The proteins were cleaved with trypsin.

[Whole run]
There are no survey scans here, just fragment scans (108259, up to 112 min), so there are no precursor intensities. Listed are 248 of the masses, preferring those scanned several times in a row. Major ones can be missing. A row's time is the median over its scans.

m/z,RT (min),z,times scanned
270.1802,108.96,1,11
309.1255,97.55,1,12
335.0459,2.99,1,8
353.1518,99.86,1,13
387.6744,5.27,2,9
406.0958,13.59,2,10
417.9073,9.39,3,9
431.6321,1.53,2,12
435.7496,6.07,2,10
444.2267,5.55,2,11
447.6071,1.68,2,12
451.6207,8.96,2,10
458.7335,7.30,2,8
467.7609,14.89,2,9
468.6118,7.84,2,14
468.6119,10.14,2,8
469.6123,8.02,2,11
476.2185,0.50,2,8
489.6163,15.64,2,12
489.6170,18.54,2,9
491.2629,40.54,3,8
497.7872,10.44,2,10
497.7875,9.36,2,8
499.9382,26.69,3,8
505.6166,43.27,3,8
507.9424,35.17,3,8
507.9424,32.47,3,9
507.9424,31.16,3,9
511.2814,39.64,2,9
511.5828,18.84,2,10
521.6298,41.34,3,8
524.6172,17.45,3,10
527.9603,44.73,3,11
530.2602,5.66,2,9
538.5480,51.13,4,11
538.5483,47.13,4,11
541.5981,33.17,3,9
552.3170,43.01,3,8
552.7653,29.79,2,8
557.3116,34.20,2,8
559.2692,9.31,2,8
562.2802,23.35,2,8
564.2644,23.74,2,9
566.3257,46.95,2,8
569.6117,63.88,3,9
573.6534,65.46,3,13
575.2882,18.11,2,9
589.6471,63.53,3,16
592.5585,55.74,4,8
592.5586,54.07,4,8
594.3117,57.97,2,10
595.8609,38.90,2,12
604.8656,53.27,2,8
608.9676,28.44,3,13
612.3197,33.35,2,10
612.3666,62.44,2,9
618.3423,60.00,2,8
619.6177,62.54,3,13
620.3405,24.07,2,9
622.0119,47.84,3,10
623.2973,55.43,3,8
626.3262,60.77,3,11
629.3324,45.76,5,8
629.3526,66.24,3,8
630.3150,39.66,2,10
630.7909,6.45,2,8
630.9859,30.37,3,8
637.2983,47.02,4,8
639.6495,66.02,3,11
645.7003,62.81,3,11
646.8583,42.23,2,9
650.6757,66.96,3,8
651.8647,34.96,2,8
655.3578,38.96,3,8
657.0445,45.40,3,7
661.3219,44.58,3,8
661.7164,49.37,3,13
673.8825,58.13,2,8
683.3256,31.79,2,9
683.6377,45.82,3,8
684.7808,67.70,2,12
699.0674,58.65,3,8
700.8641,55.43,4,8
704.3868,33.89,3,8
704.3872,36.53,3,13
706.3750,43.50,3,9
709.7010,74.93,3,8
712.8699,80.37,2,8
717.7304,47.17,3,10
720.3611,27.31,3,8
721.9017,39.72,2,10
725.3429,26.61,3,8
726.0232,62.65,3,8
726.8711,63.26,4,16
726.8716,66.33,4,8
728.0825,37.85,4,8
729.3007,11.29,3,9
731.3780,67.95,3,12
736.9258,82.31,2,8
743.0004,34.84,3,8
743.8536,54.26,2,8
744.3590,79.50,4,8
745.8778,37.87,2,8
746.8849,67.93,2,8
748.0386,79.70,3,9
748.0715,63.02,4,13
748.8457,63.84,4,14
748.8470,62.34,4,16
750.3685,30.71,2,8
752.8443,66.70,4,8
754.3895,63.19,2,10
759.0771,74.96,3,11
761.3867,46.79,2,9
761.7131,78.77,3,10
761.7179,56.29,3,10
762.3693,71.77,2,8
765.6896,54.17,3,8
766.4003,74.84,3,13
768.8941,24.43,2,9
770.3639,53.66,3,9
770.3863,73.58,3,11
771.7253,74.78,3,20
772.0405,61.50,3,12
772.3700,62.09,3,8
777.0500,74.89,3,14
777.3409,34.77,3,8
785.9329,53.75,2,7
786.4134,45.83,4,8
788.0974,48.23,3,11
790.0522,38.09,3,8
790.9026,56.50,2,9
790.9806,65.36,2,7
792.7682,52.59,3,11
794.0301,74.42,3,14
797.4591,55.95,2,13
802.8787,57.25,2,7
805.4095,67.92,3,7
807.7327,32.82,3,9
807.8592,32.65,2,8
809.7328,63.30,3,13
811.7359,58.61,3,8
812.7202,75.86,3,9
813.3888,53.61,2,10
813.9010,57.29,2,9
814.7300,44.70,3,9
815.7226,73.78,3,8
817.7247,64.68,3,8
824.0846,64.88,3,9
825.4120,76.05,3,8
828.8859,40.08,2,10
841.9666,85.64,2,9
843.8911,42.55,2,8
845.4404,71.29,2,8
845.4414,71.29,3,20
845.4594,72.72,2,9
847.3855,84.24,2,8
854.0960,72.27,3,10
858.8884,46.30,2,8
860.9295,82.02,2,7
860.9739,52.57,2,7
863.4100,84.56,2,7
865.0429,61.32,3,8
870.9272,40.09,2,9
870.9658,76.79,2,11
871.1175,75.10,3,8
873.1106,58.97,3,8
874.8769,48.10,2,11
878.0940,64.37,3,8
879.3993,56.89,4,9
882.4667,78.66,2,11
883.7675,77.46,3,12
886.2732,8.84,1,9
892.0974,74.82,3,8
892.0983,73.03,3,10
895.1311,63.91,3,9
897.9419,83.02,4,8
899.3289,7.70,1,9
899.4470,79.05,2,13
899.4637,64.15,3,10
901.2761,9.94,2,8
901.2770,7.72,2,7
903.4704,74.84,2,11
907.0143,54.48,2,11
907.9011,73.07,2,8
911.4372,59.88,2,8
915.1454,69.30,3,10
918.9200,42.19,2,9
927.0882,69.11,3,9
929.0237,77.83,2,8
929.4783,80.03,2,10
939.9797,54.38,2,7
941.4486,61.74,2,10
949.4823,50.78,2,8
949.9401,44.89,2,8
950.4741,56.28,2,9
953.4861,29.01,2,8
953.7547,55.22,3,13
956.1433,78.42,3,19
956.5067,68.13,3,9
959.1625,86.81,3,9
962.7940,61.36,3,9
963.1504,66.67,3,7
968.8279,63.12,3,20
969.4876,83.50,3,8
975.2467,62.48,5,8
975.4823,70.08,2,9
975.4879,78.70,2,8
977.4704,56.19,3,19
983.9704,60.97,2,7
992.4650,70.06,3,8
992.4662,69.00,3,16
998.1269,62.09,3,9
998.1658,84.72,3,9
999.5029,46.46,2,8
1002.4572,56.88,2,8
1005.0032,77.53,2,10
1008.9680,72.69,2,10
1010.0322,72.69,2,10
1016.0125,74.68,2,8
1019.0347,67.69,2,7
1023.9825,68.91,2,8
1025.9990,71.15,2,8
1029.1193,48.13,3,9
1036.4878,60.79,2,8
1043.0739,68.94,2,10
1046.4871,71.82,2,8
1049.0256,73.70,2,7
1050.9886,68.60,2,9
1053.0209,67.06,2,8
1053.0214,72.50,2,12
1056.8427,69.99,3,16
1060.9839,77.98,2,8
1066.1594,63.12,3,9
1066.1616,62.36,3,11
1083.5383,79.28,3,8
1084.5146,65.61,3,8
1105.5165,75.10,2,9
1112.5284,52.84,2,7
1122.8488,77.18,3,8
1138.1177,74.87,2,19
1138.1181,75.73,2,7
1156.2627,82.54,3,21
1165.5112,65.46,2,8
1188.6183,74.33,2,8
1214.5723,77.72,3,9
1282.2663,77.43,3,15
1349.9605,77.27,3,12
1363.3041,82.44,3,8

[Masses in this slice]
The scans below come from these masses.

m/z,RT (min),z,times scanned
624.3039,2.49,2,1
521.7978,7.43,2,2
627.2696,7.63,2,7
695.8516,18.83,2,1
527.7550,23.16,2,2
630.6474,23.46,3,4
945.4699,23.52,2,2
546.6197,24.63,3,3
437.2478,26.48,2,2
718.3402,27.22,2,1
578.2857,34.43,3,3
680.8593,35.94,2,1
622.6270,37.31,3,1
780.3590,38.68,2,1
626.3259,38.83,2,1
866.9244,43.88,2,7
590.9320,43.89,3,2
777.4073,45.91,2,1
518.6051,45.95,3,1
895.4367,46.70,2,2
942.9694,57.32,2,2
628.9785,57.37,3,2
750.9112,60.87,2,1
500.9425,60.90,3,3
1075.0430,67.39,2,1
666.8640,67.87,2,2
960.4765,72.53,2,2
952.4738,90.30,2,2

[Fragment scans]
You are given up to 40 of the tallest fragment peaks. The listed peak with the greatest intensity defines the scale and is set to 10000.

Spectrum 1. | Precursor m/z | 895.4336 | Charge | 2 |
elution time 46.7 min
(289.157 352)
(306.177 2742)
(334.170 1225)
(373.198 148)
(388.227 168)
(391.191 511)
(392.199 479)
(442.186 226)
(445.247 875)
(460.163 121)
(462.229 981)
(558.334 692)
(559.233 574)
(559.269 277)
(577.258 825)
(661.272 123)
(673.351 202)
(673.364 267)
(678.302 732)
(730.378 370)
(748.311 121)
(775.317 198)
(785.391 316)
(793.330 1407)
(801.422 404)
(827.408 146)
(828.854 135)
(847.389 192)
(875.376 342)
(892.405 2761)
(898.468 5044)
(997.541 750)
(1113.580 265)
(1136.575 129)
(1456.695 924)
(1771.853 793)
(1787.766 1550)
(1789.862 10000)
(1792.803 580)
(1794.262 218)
Putative IDs:
* (+57.02)-YIGADTDVPAGDIGVGGR (prob. 0.90)
Peak annotations:
* 289.157 = y3
* 306.177 = a2
* 334.170 = b2
* 388.227 = y4
* 391.191 = b3
* 392.199 = y9-H2O^2
* 445.247 = y5
* 462.229 = b4
* 558.334 = y6
* 577.258 = b5
* 673.364 = y7
* 678.302 = b6
* 730.378 = y8
* 775.317 = b7-H2O
* 785.391 = y17^2
* 793.330 = b7
* 801.422 = y9
* 892.405 = b8
* 898.468 = y10
* 997.541 = y11
* 1456.695 = y16
* 1789.862 = precursor

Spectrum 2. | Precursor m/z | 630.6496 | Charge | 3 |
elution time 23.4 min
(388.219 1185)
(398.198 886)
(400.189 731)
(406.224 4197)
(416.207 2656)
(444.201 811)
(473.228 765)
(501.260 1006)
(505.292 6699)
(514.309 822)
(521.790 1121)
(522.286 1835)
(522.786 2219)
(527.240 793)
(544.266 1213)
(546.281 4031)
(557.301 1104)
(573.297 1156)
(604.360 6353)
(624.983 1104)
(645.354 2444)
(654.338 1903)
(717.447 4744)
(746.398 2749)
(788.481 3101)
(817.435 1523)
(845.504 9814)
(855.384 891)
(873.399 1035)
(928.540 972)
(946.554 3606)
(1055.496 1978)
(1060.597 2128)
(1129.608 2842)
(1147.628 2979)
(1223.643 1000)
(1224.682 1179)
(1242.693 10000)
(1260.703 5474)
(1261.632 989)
Putative IDs:
* AGEDVKDASVTATVVENGK (prob. 0.90)
Peak annotations:
* 546.281 = y5
* 624.983 = precursor-NH3^3
* 645.354 = y6
* 746.398 = y7
* 817.435 = y8
* 855.384 = b9-H2O
* 873.399 = b9
* 1055.496 = b11-H2O

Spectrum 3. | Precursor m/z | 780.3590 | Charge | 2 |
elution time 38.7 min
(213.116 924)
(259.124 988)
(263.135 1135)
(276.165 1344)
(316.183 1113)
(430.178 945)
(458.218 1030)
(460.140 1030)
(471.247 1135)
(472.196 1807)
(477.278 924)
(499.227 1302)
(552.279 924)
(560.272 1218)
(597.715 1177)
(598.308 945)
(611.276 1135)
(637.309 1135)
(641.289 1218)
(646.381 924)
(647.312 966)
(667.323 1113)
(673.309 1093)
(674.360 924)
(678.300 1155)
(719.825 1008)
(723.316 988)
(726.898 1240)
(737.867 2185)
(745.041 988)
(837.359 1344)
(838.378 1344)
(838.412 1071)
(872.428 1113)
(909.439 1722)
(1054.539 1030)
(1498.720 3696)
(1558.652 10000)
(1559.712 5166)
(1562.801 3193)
Putative IDs:
* IMDQYAGGIGTDYR (prob. 0.60)
* something else (prob. 0.40)
Peak annotations:
* 611.276 = y5
* 838.412 = y8
* 909.439 = y9
* 1559.712 = precursor

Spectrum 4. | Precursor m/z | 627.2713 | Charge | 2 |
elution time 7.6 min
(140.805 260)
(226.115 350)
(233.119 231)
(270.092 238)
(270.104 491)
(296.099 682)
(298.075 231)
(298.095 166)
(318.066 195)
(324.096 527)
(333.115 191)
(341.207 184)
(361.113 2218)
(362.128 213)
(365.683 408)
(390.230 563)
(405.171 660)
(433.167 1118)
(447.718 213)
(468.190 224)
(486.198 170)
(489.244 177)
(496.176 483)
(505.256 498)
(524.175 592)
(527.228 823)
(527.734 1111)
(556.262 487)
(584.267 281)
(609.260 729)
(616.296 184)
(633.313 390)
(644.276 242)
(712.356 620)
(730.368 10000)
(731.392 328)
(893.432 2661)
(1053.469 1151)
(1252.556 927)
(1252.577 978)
Putative IDs:
* C(+57.02)AELM(+15.99)QSLTAGG (prob. 0.25)
* something else (prob. 0.75)
Peak annotations:
* 361.113 = b3
* 505.256 = y6
* 616.296 = y7-NH3
* 633.313 = y7
* 893.432 = y9

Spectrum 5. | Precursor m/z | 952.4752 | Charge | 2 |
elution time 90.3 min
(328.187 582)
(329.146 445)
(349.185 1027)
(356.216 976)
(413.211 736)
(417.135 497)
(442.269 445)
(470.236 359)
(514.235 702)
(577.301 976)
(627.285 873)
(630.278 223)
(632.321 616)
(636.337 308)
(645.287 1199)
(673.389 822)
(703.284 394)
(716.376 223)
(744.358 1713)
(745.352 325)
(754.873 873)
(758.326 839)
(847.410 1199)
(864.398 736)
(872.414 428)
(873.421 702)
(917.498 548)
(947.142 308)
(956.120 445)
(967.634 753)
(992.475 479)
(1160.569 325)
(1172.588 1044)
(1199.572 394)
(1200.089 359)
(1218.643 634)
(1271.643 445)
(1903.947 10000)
Putative IDs:
* PISESMVQDIVQEVMAK (prob. 0.90)
Peak annotations:
* 328.187 = int. DIV
* 349.185 = y3
* 577.301 = y5
* 627.285 = b6-H2O
* 645.287 = b6
* 744.358 = b7
* 847.410 = y15^2
* 872.414 = b8
* 917.498 = y8
* 1903.947 = precursor

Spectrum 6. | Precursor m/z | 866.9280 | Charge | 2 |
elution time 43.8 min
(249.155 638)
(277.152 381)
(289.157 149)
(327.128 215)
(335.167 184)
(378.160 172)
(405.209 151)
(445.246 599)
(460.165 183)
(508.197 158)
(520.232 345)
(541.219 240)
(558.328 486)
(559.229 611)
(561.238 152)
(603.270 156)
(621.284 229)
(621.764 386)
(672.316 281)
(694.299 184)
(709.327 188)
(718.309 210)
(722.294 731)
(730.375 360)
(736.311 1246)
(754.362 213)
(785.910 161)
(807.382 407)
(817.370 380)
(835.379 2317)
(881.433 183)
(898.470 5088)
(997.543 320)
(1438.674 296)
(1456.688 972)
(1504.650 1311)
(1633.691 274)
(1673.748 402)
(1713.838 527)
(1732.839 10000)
Compared with scan 1, the neutral mass is about 57.01 Da lighter. The peaks in common include scan 1's y3, y5, y6, y8, y10, y11 and y16. Shifted by that mass: that scan's b2 to 277.152, b4 to 405.209, b6 to 621.284, b7 to 736.311, b8 to 835.379.
Putative IDs:
* YIGADTDVPAGDIGVGGR (prob. 0.99)
Peak annotations:
* 249.155 = a2
* 277.152 = b2
* 289.157 = y3
* 405.209 = b4
* 445.246 = y5
* 520.232 = b5
* 558.328 = y6
* 603.270 = b6-H2O
* 621.284 = b6
* 718.309 = b7-H2O
* 730.375 = y8
* 736.311 = b7
* 807.382 = a8
* 817.370 = b8-H2O
* 835.379 = b8
* 881.433 = y10-NH3
* 898.470 = y10
* 997.543 = y11
* 1438.674 = y16-H2O
* 1456.688 = y16
* 1732.839 = precursor

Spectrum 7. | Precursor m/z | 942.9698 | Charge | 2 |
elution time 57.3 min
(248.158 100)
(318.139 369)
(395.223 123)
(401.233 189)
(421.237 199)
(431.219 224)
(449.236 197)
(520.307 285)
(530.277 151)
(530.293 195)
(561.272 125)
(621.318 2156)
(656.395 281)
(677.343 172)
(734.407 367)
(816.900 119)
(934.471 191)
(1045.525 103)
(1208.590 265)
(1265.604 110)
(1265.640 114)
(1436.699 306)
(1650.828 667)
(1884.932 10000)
Putative IDs:
* FSTIVEYSSHIPEFTK (prob. 0.99)
Peak annotations:
* 248.158 = y2
* 318.139 = b3-H2O
* 395.223 = y3
* 431.219 = b4-H2O
* 449.236 = b4
* 530.293 = b5-H2O
* 621.318 = y5
* 677.343 = b6
* 734.407 = y6
* 816.900 = y14-H2O^2
* 1045.525 = y9
* 1208.590 = y10
* 1436.699 = y12
* 1650.828 = y14
* 1884.932 = precursor

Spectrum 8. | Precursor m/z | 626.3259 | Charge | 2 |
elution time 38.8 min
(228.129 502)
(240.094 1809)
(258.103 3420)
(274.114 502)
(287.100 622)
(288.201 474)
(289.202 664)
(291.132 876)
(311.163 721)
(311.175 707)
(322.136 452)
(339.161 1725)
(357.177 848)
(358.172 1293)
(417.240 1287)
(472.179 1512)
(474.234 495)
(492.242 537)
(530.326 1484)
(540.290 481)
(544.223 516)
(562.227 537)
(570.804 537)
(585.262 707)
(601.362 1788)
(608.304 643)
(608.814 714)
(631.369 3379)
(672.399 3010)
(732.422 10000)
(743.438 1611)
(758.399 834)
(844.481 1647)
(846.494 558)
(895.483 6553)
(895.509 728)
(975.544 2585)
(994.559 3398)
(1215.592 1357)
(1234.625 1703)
Putative IDs:
* EQVYTTLELR (prob. 0.99)
Peak annotations:
* 240.094 = b2-H2O
* 258.103 = b2
* 288.201 = y2
* 339.161 = b3-H2O
* 357.177 = b3
* 417.240 = y3
* 492.242 = int. QVYT
* 530.326 = y4
* 631.369 = y5
* 732.422 = y6
* 895.483 = y7
* 994.559 = y8

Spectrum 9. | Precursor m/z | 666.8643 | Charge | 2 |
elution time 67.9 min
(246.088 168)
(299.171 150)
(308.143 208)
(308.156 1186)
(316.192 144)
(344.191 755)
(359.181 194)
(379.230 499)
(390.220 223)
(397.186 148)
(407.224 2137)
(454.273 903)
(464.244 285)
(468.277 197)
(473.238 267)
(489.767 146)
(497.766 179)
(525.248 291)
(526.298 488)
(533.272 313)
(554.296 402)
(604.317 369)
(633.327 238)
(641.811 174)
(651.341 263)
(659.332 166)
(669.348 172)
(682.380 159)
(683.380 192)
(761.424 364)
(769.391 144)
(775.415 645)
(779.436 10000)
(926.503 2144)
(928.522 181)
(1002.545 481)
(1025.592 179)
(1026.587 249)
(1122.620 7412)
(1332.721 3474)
Putative IDs:
* (-17.03)-QVPVFPEVLGHK (prob. 0.99)
Peak annotations:
* 308.156 = b3
* 344.191 = int. PVF
* 379.230 = a4
* 390.220 = y7^2
* 407.224 = b4
* 454.273 = y4
* 473.238 = int. VFPE
* 526.298 = a5
* 554.296 = b5
* 633.327 = b6-H2O
* 651.341 = b6
* 682.380 = y6
* 761.424 = y7-H2O
* 779.436 = y7
* 926.503 = y8
* 1122.620 = y10
* 1332.721 = precursor

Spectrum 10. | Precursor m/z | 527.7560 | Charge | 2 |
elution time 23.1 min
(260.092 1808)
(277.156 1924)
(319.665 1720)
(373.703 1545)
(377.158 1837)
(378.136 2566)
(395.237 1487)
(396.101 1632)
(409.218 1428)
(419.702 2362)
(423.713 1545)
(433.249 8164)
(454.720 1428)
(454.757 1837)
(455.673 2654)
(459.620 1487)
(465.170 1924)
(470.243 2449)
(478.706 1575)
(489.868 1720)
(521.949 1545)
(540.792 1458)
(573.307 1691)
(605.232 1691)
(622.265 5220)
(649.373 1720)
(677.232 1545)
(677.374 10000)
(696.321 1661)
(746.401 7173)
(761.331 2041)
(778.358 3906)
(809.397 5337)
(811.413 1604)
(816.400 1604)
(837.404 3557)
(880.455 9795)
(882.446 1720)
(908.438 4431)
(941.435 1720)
Putative IDs:
* LYRPFC(+57.02)AQ (prob. 0.99)
Peak annotations:
* 277.156 = b2
* 433.249 = b3
* 454.720 = b7^2
* 605.232 = y5-NH3
* 622.265 = y5
* 677.374 = b5
* 761.331 = y6-NH3
* 778.358 = y6
* 837.404 = b6
* 908.438 = b7
* 941.435 = y7

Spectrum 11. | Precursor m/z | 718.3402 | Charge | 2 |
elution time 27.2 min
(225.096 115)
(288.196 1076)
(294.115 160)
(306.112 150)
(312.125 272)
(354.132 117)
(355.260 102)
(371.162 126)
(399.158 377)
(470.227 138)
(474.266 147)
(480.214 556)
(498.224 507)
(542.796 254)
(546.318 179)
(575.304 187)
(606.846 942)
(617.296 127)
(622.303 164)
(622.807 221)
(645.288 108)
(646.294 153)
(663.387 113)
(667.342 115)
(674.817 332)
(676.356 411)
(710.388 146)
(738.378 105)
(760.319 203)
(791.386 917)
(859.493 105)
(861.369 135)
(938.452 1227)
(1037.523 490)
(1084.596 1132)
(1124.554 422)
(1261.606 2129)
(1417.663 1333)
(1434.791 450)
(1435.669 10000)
Putative IDs:
* SSHSVFDTTADLR (prob. 0.99)
Peak annotations:
* 288.196 = y2
* 294.115 = b3-H2O
* 312.125 = b3
* 371.162 = a4
* 399.158 = b4
* 474.266 = y4
* 480.214 = b5-H2O
* 498.224 = b5
* 575.304 = y5
* 617.296 = a6
* 622.303 = y11-H2O^2
* 622.807 = y11-NH3^2
* 645.288 = b6
* 674.817 = y12^2
* 676.356 = y6
* 760.319 = b7
* 791.386 = y7
* 861.369 = b8
* 938.452 = y8
* 1037.523 = y9
* 1124.554 = y10
* 1261.606 = y11
* 1435.669 = precursor

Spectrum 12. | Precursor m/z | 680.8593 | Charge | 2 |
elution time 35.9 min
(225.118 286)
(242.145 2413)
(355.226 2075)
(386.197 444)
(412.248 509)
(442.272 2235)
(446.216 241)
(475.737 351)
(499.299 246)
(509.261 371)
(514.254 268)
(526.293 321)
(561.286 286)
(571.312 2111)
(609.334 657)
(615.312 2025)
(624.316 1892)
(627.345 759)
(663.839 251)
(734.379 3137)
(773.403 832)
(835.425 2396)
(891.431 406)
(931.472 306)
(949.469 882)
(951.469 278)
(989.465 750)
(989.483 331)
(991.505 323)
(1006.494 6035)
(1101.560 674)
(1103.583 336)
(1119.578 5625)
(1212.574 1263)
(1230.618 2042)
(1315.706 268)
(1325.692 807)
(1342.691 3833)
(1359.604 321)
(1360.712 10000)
Putative IDs:
* IQIGNTYEGRPI (prob. 0.99)
Peak annotations:
* 225.118 = b2-NH3
* 242.145 = b2
* 355.226 = b3
* 412.248 = b4
* 442.272 = y4
* 509.261 = b5-NH3
* 526.293 = b5
* 571.312 = y5
* 609.334 = b6-H2O
* 615.312 = b11^2
* 624.316 = y11^2
* 627.345 = b6
* 734.379 = y6
* 835.425 = y7
* 931.472 = y8-H2O
* 949.469 = y8
* 989.465 = y9-NH3
* 1006.494 = y9
* 1101.560 = y10-H2O
* 1119.578 = y10
* 1212.574 = b11-NH3
* 1230.618 = y11-NH3
* 1360.712 = precursor

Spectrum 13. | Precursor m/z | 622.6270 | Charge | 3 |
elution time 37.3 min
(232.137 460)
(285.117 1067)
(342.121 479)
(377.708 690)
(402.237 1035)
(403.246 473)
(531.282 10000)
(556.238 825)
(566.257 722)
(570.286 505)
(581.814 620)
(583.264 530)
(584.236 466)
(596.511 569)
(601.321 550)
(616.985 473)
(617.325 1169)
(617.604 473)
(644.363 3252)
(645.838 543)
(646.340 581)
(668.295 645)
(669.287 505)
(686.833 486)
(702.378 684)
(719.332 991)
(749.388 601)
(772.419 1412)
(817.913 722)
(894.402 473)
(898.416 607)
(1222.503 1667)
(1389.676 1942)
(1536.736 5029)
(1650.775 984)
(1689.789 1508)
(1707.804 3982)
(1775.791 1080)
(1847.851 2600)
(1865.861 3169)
Putative IDs:
* ASGNFDKVDC(+57.02)QIEGLGR (prob. 0.99)
Peak annotations:
* 232.137 = y2
* 377.708 = y7-H2O^2
* 402.237 = y4
* 531.282 = y5
* 644.363 = y6
* 668.295 = b12^2
* 686.833 = y12-NH3^2
* 772.419 = y7
* 1222.503 = b11
* 1389.676 = y12
* 1536.736 = y13
* 1650.775 = y14
* 1689.789 = y15-H2O
* 1707.804 = y15
* 1865.861 = precursor

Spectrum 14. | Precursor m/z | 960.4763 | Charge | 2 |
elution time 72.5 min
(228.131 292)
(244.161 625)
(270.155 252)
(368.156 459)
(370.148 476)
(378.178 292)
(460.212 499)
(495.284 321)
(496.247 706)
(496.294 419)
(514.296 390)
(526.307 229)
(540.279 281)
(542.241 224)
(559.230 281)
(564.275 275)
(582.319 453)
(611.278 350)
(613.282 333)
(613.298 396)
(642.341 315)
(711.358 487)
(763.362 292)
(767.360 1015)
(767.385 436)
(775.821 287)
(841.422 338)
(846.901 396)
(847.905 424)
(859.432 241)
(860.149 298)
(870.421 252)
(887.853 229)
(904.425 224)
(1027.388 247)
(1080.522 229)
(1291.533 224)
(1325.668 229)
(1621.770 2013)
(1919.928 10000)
Putative IDs:
* LNAPVSEEALEGVDKYW (prob. 0.90)
Peak annotations:
* 228.131 = b2
* 368.156 = y2
* 495.284 = b5
* 496.247 = y3
* 542.241 = int. PVSEE
* 582.319 = b6
* 611.278 = y4
* 711.358 = b7
* 767.360 = y6
* 846.901 = y15^2
* 1080.522 = y9
* 1621.770 = y14

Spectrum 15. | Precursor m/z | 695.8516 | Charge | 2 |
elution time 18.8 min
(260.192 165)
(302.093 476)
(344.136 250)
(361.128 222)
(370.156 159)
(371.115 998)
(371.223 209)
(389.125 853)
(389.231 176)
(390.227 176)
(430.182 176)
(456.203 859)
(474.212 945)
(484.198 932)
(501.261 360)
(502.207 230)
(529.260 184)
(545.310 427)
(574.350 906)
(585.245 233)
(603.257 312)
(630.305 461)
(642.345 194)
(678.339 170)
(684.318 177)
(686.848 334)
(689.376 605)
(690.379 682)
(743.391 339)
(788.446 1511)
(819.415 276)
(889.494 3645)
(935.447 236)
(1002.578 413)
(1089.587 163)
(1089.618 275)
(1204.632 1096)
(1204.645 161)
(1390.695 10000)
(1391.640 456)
Putative IDs:
* GEDSITVDGKEIK (prob. 0.99)
Peak annotations:
* 260.192 = y2
* 302.093 = b3
* 371.115 = b4-H2O
* 371.223 = y3-H2O
* 389.125 = b4
* 389.231 = y3
* 484.198 = b5-H2O
* 502.207 = b5
* 545.310 = y10^2
* 574.350 = y5
* 585.245 = b6-H2O
* 603.257 = b6
* 684.318 = b7-H2O
* 686.848 = precursor-H2O^2
* 689.376 = y6
* 788.446 = y7
* 889.494 = y8
* 1002.578 = y9
* 1089.618 = y10
* 1204.645 = y11
* 1390.695 = precursor

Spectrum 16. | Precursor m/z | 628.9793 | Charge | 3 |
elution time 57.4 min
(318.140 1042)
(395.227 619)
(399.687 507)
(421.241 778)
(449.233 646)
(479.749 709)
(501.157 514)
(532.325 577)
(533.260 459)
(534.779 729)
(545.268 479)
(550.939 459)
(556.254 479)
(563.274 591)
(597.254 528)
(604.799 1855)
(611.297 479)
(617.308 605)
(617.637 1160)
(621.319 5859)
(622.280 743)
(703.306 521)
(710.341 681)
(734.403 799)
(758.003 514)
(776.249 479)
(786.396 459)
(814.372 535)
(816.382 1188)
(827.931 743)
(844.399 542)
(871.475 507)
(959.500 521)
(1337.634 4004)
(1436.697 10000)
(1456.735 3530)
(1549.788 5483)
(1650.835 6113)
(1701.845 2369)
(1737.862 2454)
Same neutral mass as scan 7, in a different charge state and at about the same time. The peaks in common include scan 7's b4, y3, y5, y6, y12 and y14.
Putative IDs:
* FSTIVEYSSHIPEFTK (prob. 0.99)
Peak annotations:
* 318.140 = b3-H2O
* 395.227 = y3
* 421.241 = a4
* 449.233 = b4
* 479.749 = y8^2
* 604.799 = y10^2
* 621.319 = y5
* 710.341 = y12-NH3^2
* 734.403 = y6
* 871.475 = y7
* 1337.634 = y11
* 1436.697 = y12
* 1549.788 = y13
* 1650.835 = y14
* 1737.862 = y15

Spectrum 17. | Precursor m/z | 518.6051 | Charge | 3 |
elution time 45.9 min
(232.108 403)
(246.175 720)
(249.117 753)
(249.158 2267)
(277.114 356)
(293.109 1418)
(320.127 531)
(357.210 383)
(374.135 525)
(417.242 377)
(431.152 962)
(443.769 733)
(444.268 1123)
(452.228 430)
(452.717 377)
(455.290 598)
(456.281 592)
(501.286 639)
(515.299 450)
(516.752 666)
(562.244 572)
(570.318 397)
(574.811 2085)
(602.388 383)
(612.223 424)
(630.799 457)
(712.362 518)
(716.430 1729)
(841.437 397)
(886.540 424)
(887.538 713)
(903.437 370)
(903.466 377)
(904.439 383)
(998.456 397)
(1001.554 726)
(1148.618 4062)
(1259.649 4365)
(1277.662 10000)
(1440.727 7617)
Putative IDs:
* LYEFDGLNKVEVK (prob. 0.99)
Peak annotations:
* 246.175 = y2
* 249.158 = a2
* 293.109 = int. YE
* 357.210 = y3-H2O
* 443.769 = y8^2
* 456.281 = y4-H2O
* 501.286 = y9^2
* 574.811 = y10^2
* 602.388 = y5
* 712.362 = y12-NH3^2
* 716.430 = y6
* 886.540 = y8
* 1001.554 = y9
* 1148.618 = y10
* 1259.649 = y11-H2O
* 1277.662 = y11
* 1440.727 = y12

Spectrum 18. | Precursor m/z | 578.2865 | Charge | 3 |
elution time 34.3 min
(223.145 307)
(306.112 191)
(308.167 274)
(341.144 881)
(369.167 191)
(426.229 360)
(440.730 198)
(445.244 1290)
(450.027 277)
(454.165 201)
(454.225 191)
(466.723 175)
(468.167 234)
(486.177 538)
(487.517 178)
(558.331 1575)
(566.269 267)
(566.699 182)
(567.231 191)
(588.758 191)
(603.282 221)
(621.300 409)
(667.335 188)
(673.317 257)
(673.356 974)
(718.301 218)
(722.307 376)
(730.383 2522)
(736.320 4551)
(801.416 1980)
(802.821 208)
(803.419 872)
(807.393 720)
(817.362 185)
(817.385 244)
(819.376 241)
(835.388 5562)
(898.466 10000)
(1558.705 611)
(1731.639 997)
The same neutral mass as scan 6, at another charge, but 9 min earlier. The peaks in common include scan 6's b6, b7, b8, y5, y6, y8 and y10.
Putative IDs:
* YIGADTDVPAGDIGVGGR (prob. 0.90)
Peak annotations:
* 341.144 = int. PAGD
* 440.730 = y10-H2O^2
* 445.244 = y5
* 454.225 = int. PAGDI
* 558.331 = y6
* 603.282 = b6-H2O
* 621.300 = b6
* 673.356 = y7
* 718.301 = b7-H2O
* 730.383 = y8
* 736.320 = b7
* 801.416 = y9
* 817.362 = b8-H2O
* 835.388 = b8
* 898.466 = y10
* 1558.705 = b17

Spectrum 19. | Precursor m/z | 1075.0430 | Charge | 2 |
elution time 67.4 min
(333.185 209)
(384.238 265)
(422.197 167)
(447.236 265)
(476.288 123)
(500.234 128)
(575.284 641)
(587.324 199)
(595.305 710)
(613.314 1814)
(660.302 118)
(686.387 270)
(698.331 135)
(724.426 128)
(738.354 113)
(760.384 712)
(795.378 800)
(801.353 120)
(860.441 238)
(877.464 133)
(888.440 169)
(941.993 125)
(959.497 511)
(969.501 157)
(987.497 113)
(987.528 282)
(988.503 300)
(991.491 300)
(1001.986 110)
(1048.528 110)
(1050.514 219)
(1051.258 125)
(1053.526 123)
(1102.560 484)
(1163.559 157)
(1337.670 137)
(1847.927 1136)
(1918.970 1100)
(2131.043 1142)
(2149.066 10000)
Putative IDs:
* TEAPTLFQVNGPVGYQNWK (prob. 0.90)
Peak annotations:
* 447.236 = y3
* 500.234 = b5
* 575.284 = y4
* 595.305 = b6-H2O
* 613.314 = b6
* 686.387 = int. PTLFQV
* 738.354 = y5
* 760.384 = b7
* 795.378 = y6
* 860.441 = a8
* 888.440 = b8
* 969.501 = b9-H2O
* 987.528 = b9
* 991.491 = y8
* 1048.528 = y9
* 1337.670 = b13-NH3
* 1847.927 = y16
* 1918.970 = y17
* 2149.066 = precursor

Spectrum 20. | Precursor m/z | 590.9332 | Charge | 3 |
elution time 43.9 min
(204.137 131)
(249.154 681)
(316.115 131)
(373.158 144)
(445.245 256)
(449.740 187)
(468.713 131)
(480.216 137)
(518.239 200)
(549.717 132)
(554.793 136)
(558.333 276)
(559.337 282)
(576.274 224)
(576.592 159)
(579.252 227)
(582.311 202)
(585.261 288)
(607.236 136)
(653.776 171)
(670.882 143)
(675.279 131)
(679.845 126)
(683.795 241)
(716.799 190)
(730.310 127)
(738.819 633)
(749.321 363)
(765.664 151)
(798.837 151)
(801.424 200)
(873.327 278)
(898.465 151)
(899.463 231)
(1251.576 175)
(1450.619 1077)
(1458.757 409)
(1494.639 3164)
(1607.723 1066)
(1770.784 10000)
Putative IDs:
* YIGADTDVPAGDIGVGGR and a calcium ion in place of two protons (+37.947 Da), position not fixed by the fragments (prob. 0.40)
* something else (prob. 0.60)
Peak annotations:
* 249.154 = a2
* 445.245 = y5
* 449.740 = y10^2
* 558.333 = y6
* 585.261 = precursor-NH3^3
* 675.279 = y14-NH3^2
* 683.795 = y14^2
* 738.819 = y16-H2O^2
* 801.424 = y9
* 873.327 = b8
* 898.465 = y10
* 1251.576 = y13
* 1494.639 = y16
* 1607.723 = y17
* 1770.784 = precursor

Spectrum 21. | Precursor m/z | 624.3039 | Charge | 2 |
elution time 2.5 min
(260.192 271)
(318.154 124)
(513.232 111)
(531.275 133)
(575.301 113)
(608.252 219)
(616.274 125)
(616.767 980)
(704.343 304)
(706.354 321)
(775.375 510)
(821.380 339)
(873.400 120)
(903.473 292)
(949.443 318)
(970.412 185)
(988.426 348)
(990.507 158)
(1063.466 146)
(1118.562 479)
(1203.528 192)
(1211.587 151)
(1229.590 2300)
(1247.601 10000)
Putative IDs:
* EGASKAEAEDIK (prob. 0.99)
Peak annotations:
* 260.192 = y2
* 531.275 = y10^2
* 575.301 = y5
* 704.343 = y6
* 775.375 = y7
* 903.473 = y8
* 970.412 = b10-H2O
* 988.426 = b10
* 990.507 = y9
* 1118.562 = y11
* 1247.601 = precursor

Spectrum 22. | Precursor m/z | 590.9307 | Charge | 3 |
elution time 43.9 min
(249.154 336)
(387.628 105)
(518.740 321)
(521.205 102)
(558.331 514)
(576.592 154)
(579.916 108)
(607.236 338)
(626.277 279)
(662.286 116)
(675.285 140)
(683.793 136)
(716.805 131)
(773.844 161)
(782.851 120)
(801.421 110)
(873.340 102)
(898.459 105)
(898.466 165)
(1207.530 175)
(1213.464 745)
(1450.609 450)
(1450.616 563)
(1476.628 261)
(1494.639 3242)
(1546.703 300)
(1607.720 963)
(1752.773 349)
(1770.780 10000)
Putative IDs:
* YIGADTDVPAGDIGVGGR with a calcium ion in place of two protons (+37.947 Da) (unlocalised) (prob. 0.40)
* something else (prob. 0.60)
Peak annotations:
* 558.331 = y6
* 626.277 = y13^2
* 675.285 = y14-NH3^2
* 683.793 = y14^2
* 801.421 = y9
* 898.466 = y10
* 1213.464 = b12
* 1476.628 = y16-H2O
* 1494.639 = y16
* 1607.720 = y17
* 1770.780 = precursor

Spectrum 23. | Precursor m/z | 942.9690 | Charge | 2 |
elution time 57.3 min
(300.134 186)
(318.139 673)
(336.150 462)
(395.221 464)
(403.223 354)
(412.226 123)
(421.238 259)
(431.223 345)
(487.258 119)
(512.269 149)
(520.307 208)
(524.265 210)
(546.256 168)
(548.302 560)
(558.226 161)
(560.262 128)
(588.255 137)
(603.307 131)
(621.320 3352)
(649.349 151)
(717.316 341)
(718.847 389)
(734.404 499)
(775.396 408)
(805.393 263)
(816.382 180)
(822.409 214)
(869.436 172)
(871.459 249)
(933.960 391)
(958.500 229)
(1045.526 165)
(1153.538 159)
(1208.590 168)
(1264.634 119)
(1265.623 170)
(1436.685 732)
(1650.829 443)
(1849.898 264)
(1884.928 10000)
Same precursor as scan 7 and at about the same time. Shared peaks include that scan's y3, y5, y6, y9, y10, y12 and y14.
Putative IDs:
* FSTIVEYSSHIPEFTK (prob. 0.99)
Peak annotations:
* 318.139 = b3-H2O
* 336.150 = b3
* 395.221 = y3
* 431.223 = b4-H2O
* 520.307 = a5
* 524.265 = y4
* 548.302 = b5
* 603.307 = y5-H2O
* 621.320 = y5
* 718.847 = y12^2
* 734.404 = y6
* 775.396 = y13^2
* 822.409 = b7-H2O
* 869.436 = y15^2
* 871.459 = y7
* 933.960 = precursor-H2O^2
* 958.500 = y8
* 1045.526 = y9
* 1208.590 = y10
* 1264.634 = b11
* 1436.685 = y12
* 1650.829 = y14
* 1884.928 = precursor

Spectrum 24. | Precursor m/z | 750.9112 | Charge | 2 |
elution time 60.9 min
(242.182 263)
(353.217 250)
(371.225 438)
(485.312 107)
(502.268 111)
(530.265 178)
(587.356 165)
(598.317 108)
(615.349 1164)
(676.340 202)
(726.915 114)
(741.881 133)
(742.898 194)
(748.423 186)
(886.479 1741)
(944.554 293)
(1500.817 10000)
Putative IDs:
* KLEMLPIEC(+57.02)IVR (prob. 0.90)
Peak annotations:
* 242.182 = b2
* 353.217 = b3-H2O
* 371.225 = b3
* 502.268 = b4
* 530.265 = y4-NH3
* 587.356 = a5
* 598.317 = b5-NH3
* 615.349 = b5
* 676.340 = y5
* 886.479 = y7
* 1500.817 = precursor

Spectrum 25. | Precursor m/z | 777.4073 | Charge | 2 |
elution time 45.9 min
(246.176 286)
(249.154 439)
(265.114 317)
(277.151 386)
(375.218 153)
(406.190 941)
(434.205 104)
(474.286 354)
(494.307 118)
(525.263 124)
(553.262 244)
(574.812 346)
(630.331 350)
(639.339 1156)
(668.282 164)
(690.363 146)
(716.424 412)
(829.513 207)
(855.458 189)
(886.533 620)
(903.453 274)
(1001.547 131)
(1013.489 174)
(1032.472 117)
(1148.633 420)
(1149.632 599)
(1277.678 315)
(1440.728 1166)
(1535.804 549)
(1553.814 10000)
Same neutral mass as scan 17, in a different charge state and at about the same time. Shared peaks include scan 17's y2, y6, y8, y9, y10, y10^2, y11 and y12.
Putative IDs:
* LYEFDGLNKVEVK (prob. 0.99)
Peak annotations:
* 246.176 = y2
* 249.154 = a2
* 277.151 = b2
* 375.218 = y3
* 406.190 = b3
* 474.286 = y4
* 525.263 = a4
* 553.262 = b4
* 574.812 = y10^2
* 630.331 = y11-H2O^2
* 639.339 = y11^2
* 668.282 = b5
* 716.424 = y6
* 829.513 = y7
* 886.533 = y8
* 1001.547 = y9
* 1148.633 = y10
* 1149.632 = y10 13C
* 1277.678 = y11
* 1440.728 = y12
* 1553.814 = precursor

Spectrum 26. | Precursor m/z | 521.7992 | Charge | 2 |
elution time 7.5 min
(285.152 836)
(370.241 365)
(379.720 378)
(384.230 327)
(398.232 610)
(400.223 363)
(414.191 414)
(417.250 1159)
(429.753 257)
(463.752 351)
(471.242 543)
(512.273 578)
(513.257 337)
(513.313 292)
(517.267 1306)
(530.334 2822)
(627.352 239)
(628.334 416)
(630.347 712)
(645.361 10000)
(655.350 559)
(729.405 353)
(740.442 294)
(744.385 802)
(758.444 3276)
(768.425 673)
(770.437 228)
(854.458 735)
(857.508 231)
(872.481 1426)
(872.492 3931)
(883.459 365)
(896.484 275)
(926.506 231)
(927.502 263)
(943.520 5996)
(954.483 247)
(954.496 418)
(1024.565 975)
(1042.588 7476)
Putative IDs:
* VANIDINRK (prob. 0.99)
Peak annotations:
* 285.152 = b3
* 370.241 = a4
* 379.720 = y6^2
* 384.230 = int. INR
* 398.232 = b4
* 400.223 = y3-NH3
* 414.191 = int. ANID
* 417.250 = y3
* 463.752 = y8-NH3^2
* 513.257 = b5
* 513.313 = y4-NH3
* 530.334 = y4
* 627.352 = y5-H2O
* 628.334 = y5-NH3
* 645.361 = y5
* 740.442 = y6-H2O
* 758.444 = y6
* 872.492 = y7
* 896.484 = b8
* 926.506 = y8-NH3
* 927.502 = y8-NH3 13C
* 943.520 = y8
* 1042.588 = precursor

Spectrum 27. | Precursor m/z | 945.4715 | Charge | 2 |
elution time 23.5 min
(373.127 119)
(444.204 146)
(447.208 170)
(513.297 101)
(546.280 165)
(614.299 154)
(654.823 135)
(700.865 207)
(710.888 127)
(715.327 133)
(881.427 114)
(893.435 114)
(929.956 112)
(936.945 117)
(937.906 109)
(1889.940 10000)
Putative IDs:
* AGEDVKDASVTATVVENGK (prob. 0.60)
* something else (prob. 0.40)
Peak annotations:
* 546.280 = y5
* 614.299 = b13-H2O^2
* 700.865 = y14-H2O^2
* 715.327 = b7
* 936.945 = precursor-NH3^2
* 1889.940 = precursor

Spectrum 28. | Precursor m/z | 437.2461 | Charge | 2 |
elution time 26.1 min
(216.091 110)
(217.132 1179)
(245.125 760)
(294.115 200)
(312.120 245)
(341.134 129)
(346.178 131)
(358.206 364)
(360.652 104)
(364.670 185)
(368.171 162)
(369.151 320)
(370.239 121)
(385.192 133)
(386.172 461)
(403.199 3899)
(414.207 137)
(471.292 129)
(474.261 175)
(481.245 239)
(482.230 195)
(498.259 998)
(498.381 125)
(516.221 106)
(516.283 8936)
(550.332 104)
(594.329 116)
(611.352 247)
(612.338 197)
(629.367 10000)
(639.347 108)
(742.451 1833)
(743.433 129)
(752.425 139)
Putative IDs:
* PFIINNR (prob. 0.90)
Peak annotations:
* 217.132 = a2
* 245.125 = b2
* 358.206 = b3
* 385.192 = y3-H2O
* 386.172 = y3-NH3
* 403.199 = y3
* 471.292 = b4
* 516.283 = y4
* 612.338 = y5-NH3
* 629.367 = y5

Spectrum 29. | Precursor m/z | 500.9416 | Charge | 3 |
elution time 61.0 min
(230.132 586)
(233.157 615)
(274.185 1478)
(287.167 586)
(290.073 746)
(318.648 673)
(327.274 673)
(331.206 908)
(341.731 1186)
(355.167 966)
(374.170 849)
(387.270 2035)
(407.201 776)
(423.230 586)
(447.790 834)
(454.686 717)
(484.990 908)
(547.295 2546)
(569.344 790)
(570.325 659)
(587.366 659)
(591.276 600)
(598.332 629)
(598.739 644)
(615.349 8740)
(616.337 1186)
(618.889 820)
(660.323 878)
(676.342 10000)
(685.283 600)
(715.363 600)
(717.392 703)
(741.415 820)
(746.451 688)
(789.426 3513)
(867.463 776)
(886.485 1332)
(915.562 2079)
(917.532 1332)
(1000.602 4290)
The same neutral mass as scan 24, in a different charge state and at about the same time. The peaks in common include scan 24's b5, y5 and y7.
Putative IDs:
* KLEMLPIEC(+57.02)IVR (prob. 0.99)
Peak annotations:
* 274.185 = y2
* 374.170 = int. LEM
* 387.270 = y3
* 547.295 = y4
* 598.332 = b5-NH3
* 615.349 = b5
* 676.342 = y5
* 789.426 = y6
* 886.485 = y7

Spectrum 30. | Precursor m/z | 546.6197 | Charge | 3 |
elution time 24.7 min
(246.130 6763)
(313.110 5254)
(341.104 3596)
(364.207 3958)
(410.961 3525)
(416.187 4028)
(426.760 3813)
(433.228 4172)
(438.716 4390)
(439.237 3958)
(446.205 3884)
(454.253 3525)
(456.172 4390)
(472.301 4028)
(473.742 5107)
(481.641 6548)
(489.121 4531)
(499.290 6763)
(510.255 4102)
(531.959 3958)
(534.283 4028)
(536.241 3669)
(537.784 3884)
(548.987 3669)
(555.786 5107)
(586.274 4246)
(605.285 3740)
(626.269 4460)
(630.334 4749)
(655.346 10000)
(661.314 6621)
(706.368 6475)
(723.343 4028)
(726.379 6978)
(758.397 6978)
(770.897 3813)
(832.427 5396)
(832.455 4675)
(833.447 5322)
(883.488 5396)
Putative IDs: unknown

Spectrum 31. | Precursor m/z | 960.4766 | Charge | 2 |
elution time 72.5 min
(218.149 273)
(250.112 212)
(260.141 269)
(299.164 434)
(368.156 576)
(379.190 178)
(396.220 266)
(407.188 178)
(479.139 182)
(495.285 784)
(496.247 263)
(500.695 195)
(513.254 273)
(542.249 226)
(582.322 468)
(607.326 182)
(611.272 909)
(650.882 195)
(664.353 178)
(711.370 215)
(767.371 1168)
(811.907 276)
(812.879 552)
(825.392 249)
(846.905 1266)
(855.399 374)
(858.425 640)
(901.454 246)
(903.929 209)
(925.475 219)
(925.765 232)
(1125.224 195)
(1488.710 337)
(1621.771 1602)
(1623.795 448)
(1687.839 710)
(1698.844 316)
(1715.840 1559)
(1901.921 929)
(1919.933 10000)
The same precursor as scan 14 and at about the same time. Recurring here: that scan's b6, b7, y2, y3, y4, y6, y14 and y15^2.
Putative IDs:
* LNAPVSEEALEGVDKYW (prob. 0.90)
Peak annotations:
* 368.156 = y2
* 396.220 = b4
* 407.188 = int. DKY
* 495.285 = b5
* 496.247 = y3
* 582.322 = b6
* 611.272 = y4
* 711.370 = b7
* 767.371 = y6
* 846.905 = y15^2
* 858.425 = b16^2
* 903.929 = y16^2
* 1621.771 = y14
* 1687.839 = a16
* 1698.844 = b16-NH3
* 1715.840 = b16
* 1919.933 = precursor

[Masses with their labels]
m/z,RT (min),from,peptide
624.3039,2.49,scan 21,EGASKAEAEDIK
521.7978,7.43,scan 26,VANIDINRK
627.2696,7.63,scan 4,C(+57.02)AELM(+15.99)QSLTAGG (only a guess)
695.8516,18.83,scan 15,GEDSITVDGKEIK
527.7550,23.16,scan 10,LYRPFC(+57.02)AQ
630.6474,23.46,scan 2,AGEDVKDASVTATVVENGK
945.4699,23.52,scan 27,AGEDVKDASVTATVVENGK (uncertain)
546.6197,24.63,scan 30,unknown
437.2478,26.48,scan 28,PFIINNR
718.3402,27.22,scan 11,SSHSVFDTTADLR
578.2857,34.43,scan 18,YIGADTDVPAGDIGVGGR
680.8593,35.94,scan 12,IQIGNTYEGRPI
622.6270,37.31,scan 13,ASGNFDKVDC(+57.02)QIEGLGR
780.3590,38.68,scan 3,IMDQYAGGIGTDYR (uncertain)
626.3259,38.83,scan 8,EQVYTTLELR
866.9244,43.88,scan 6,YIGADTDVPAGDIGVGGR
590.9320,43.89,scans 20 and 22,"YIGADTDVPAGDIGVGGR and a calcium ion in place of two protons (+37.947 Da), position not fixed by the fragments (only a guess)"
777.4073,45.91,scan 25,LYEFDGLNKVEVK
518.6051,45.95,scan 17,LYEFDGLNKVEVK
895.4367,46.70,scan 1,(+57.02)-YIGADTDVPAGDIGVGGR
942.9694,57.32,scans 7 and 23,FSTIVEYSSHIPEFTK
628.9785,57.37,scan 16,FSTIVEYSSHIPEFTK
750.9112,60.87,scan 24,KLEMLPIEC(+57.02)IVR
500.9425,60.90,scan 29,KLEMLPIEC(+57.02)IVR
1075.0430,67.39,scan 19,TEAPTLFQVNGPVGYQNWK
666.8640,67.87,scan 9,(-17.03)-QVPVFPEVLGHK
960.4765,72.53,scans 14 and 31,LNAPVSEEALEGVDKYW
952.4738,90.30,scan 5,PISESMVQDIVQEVMAK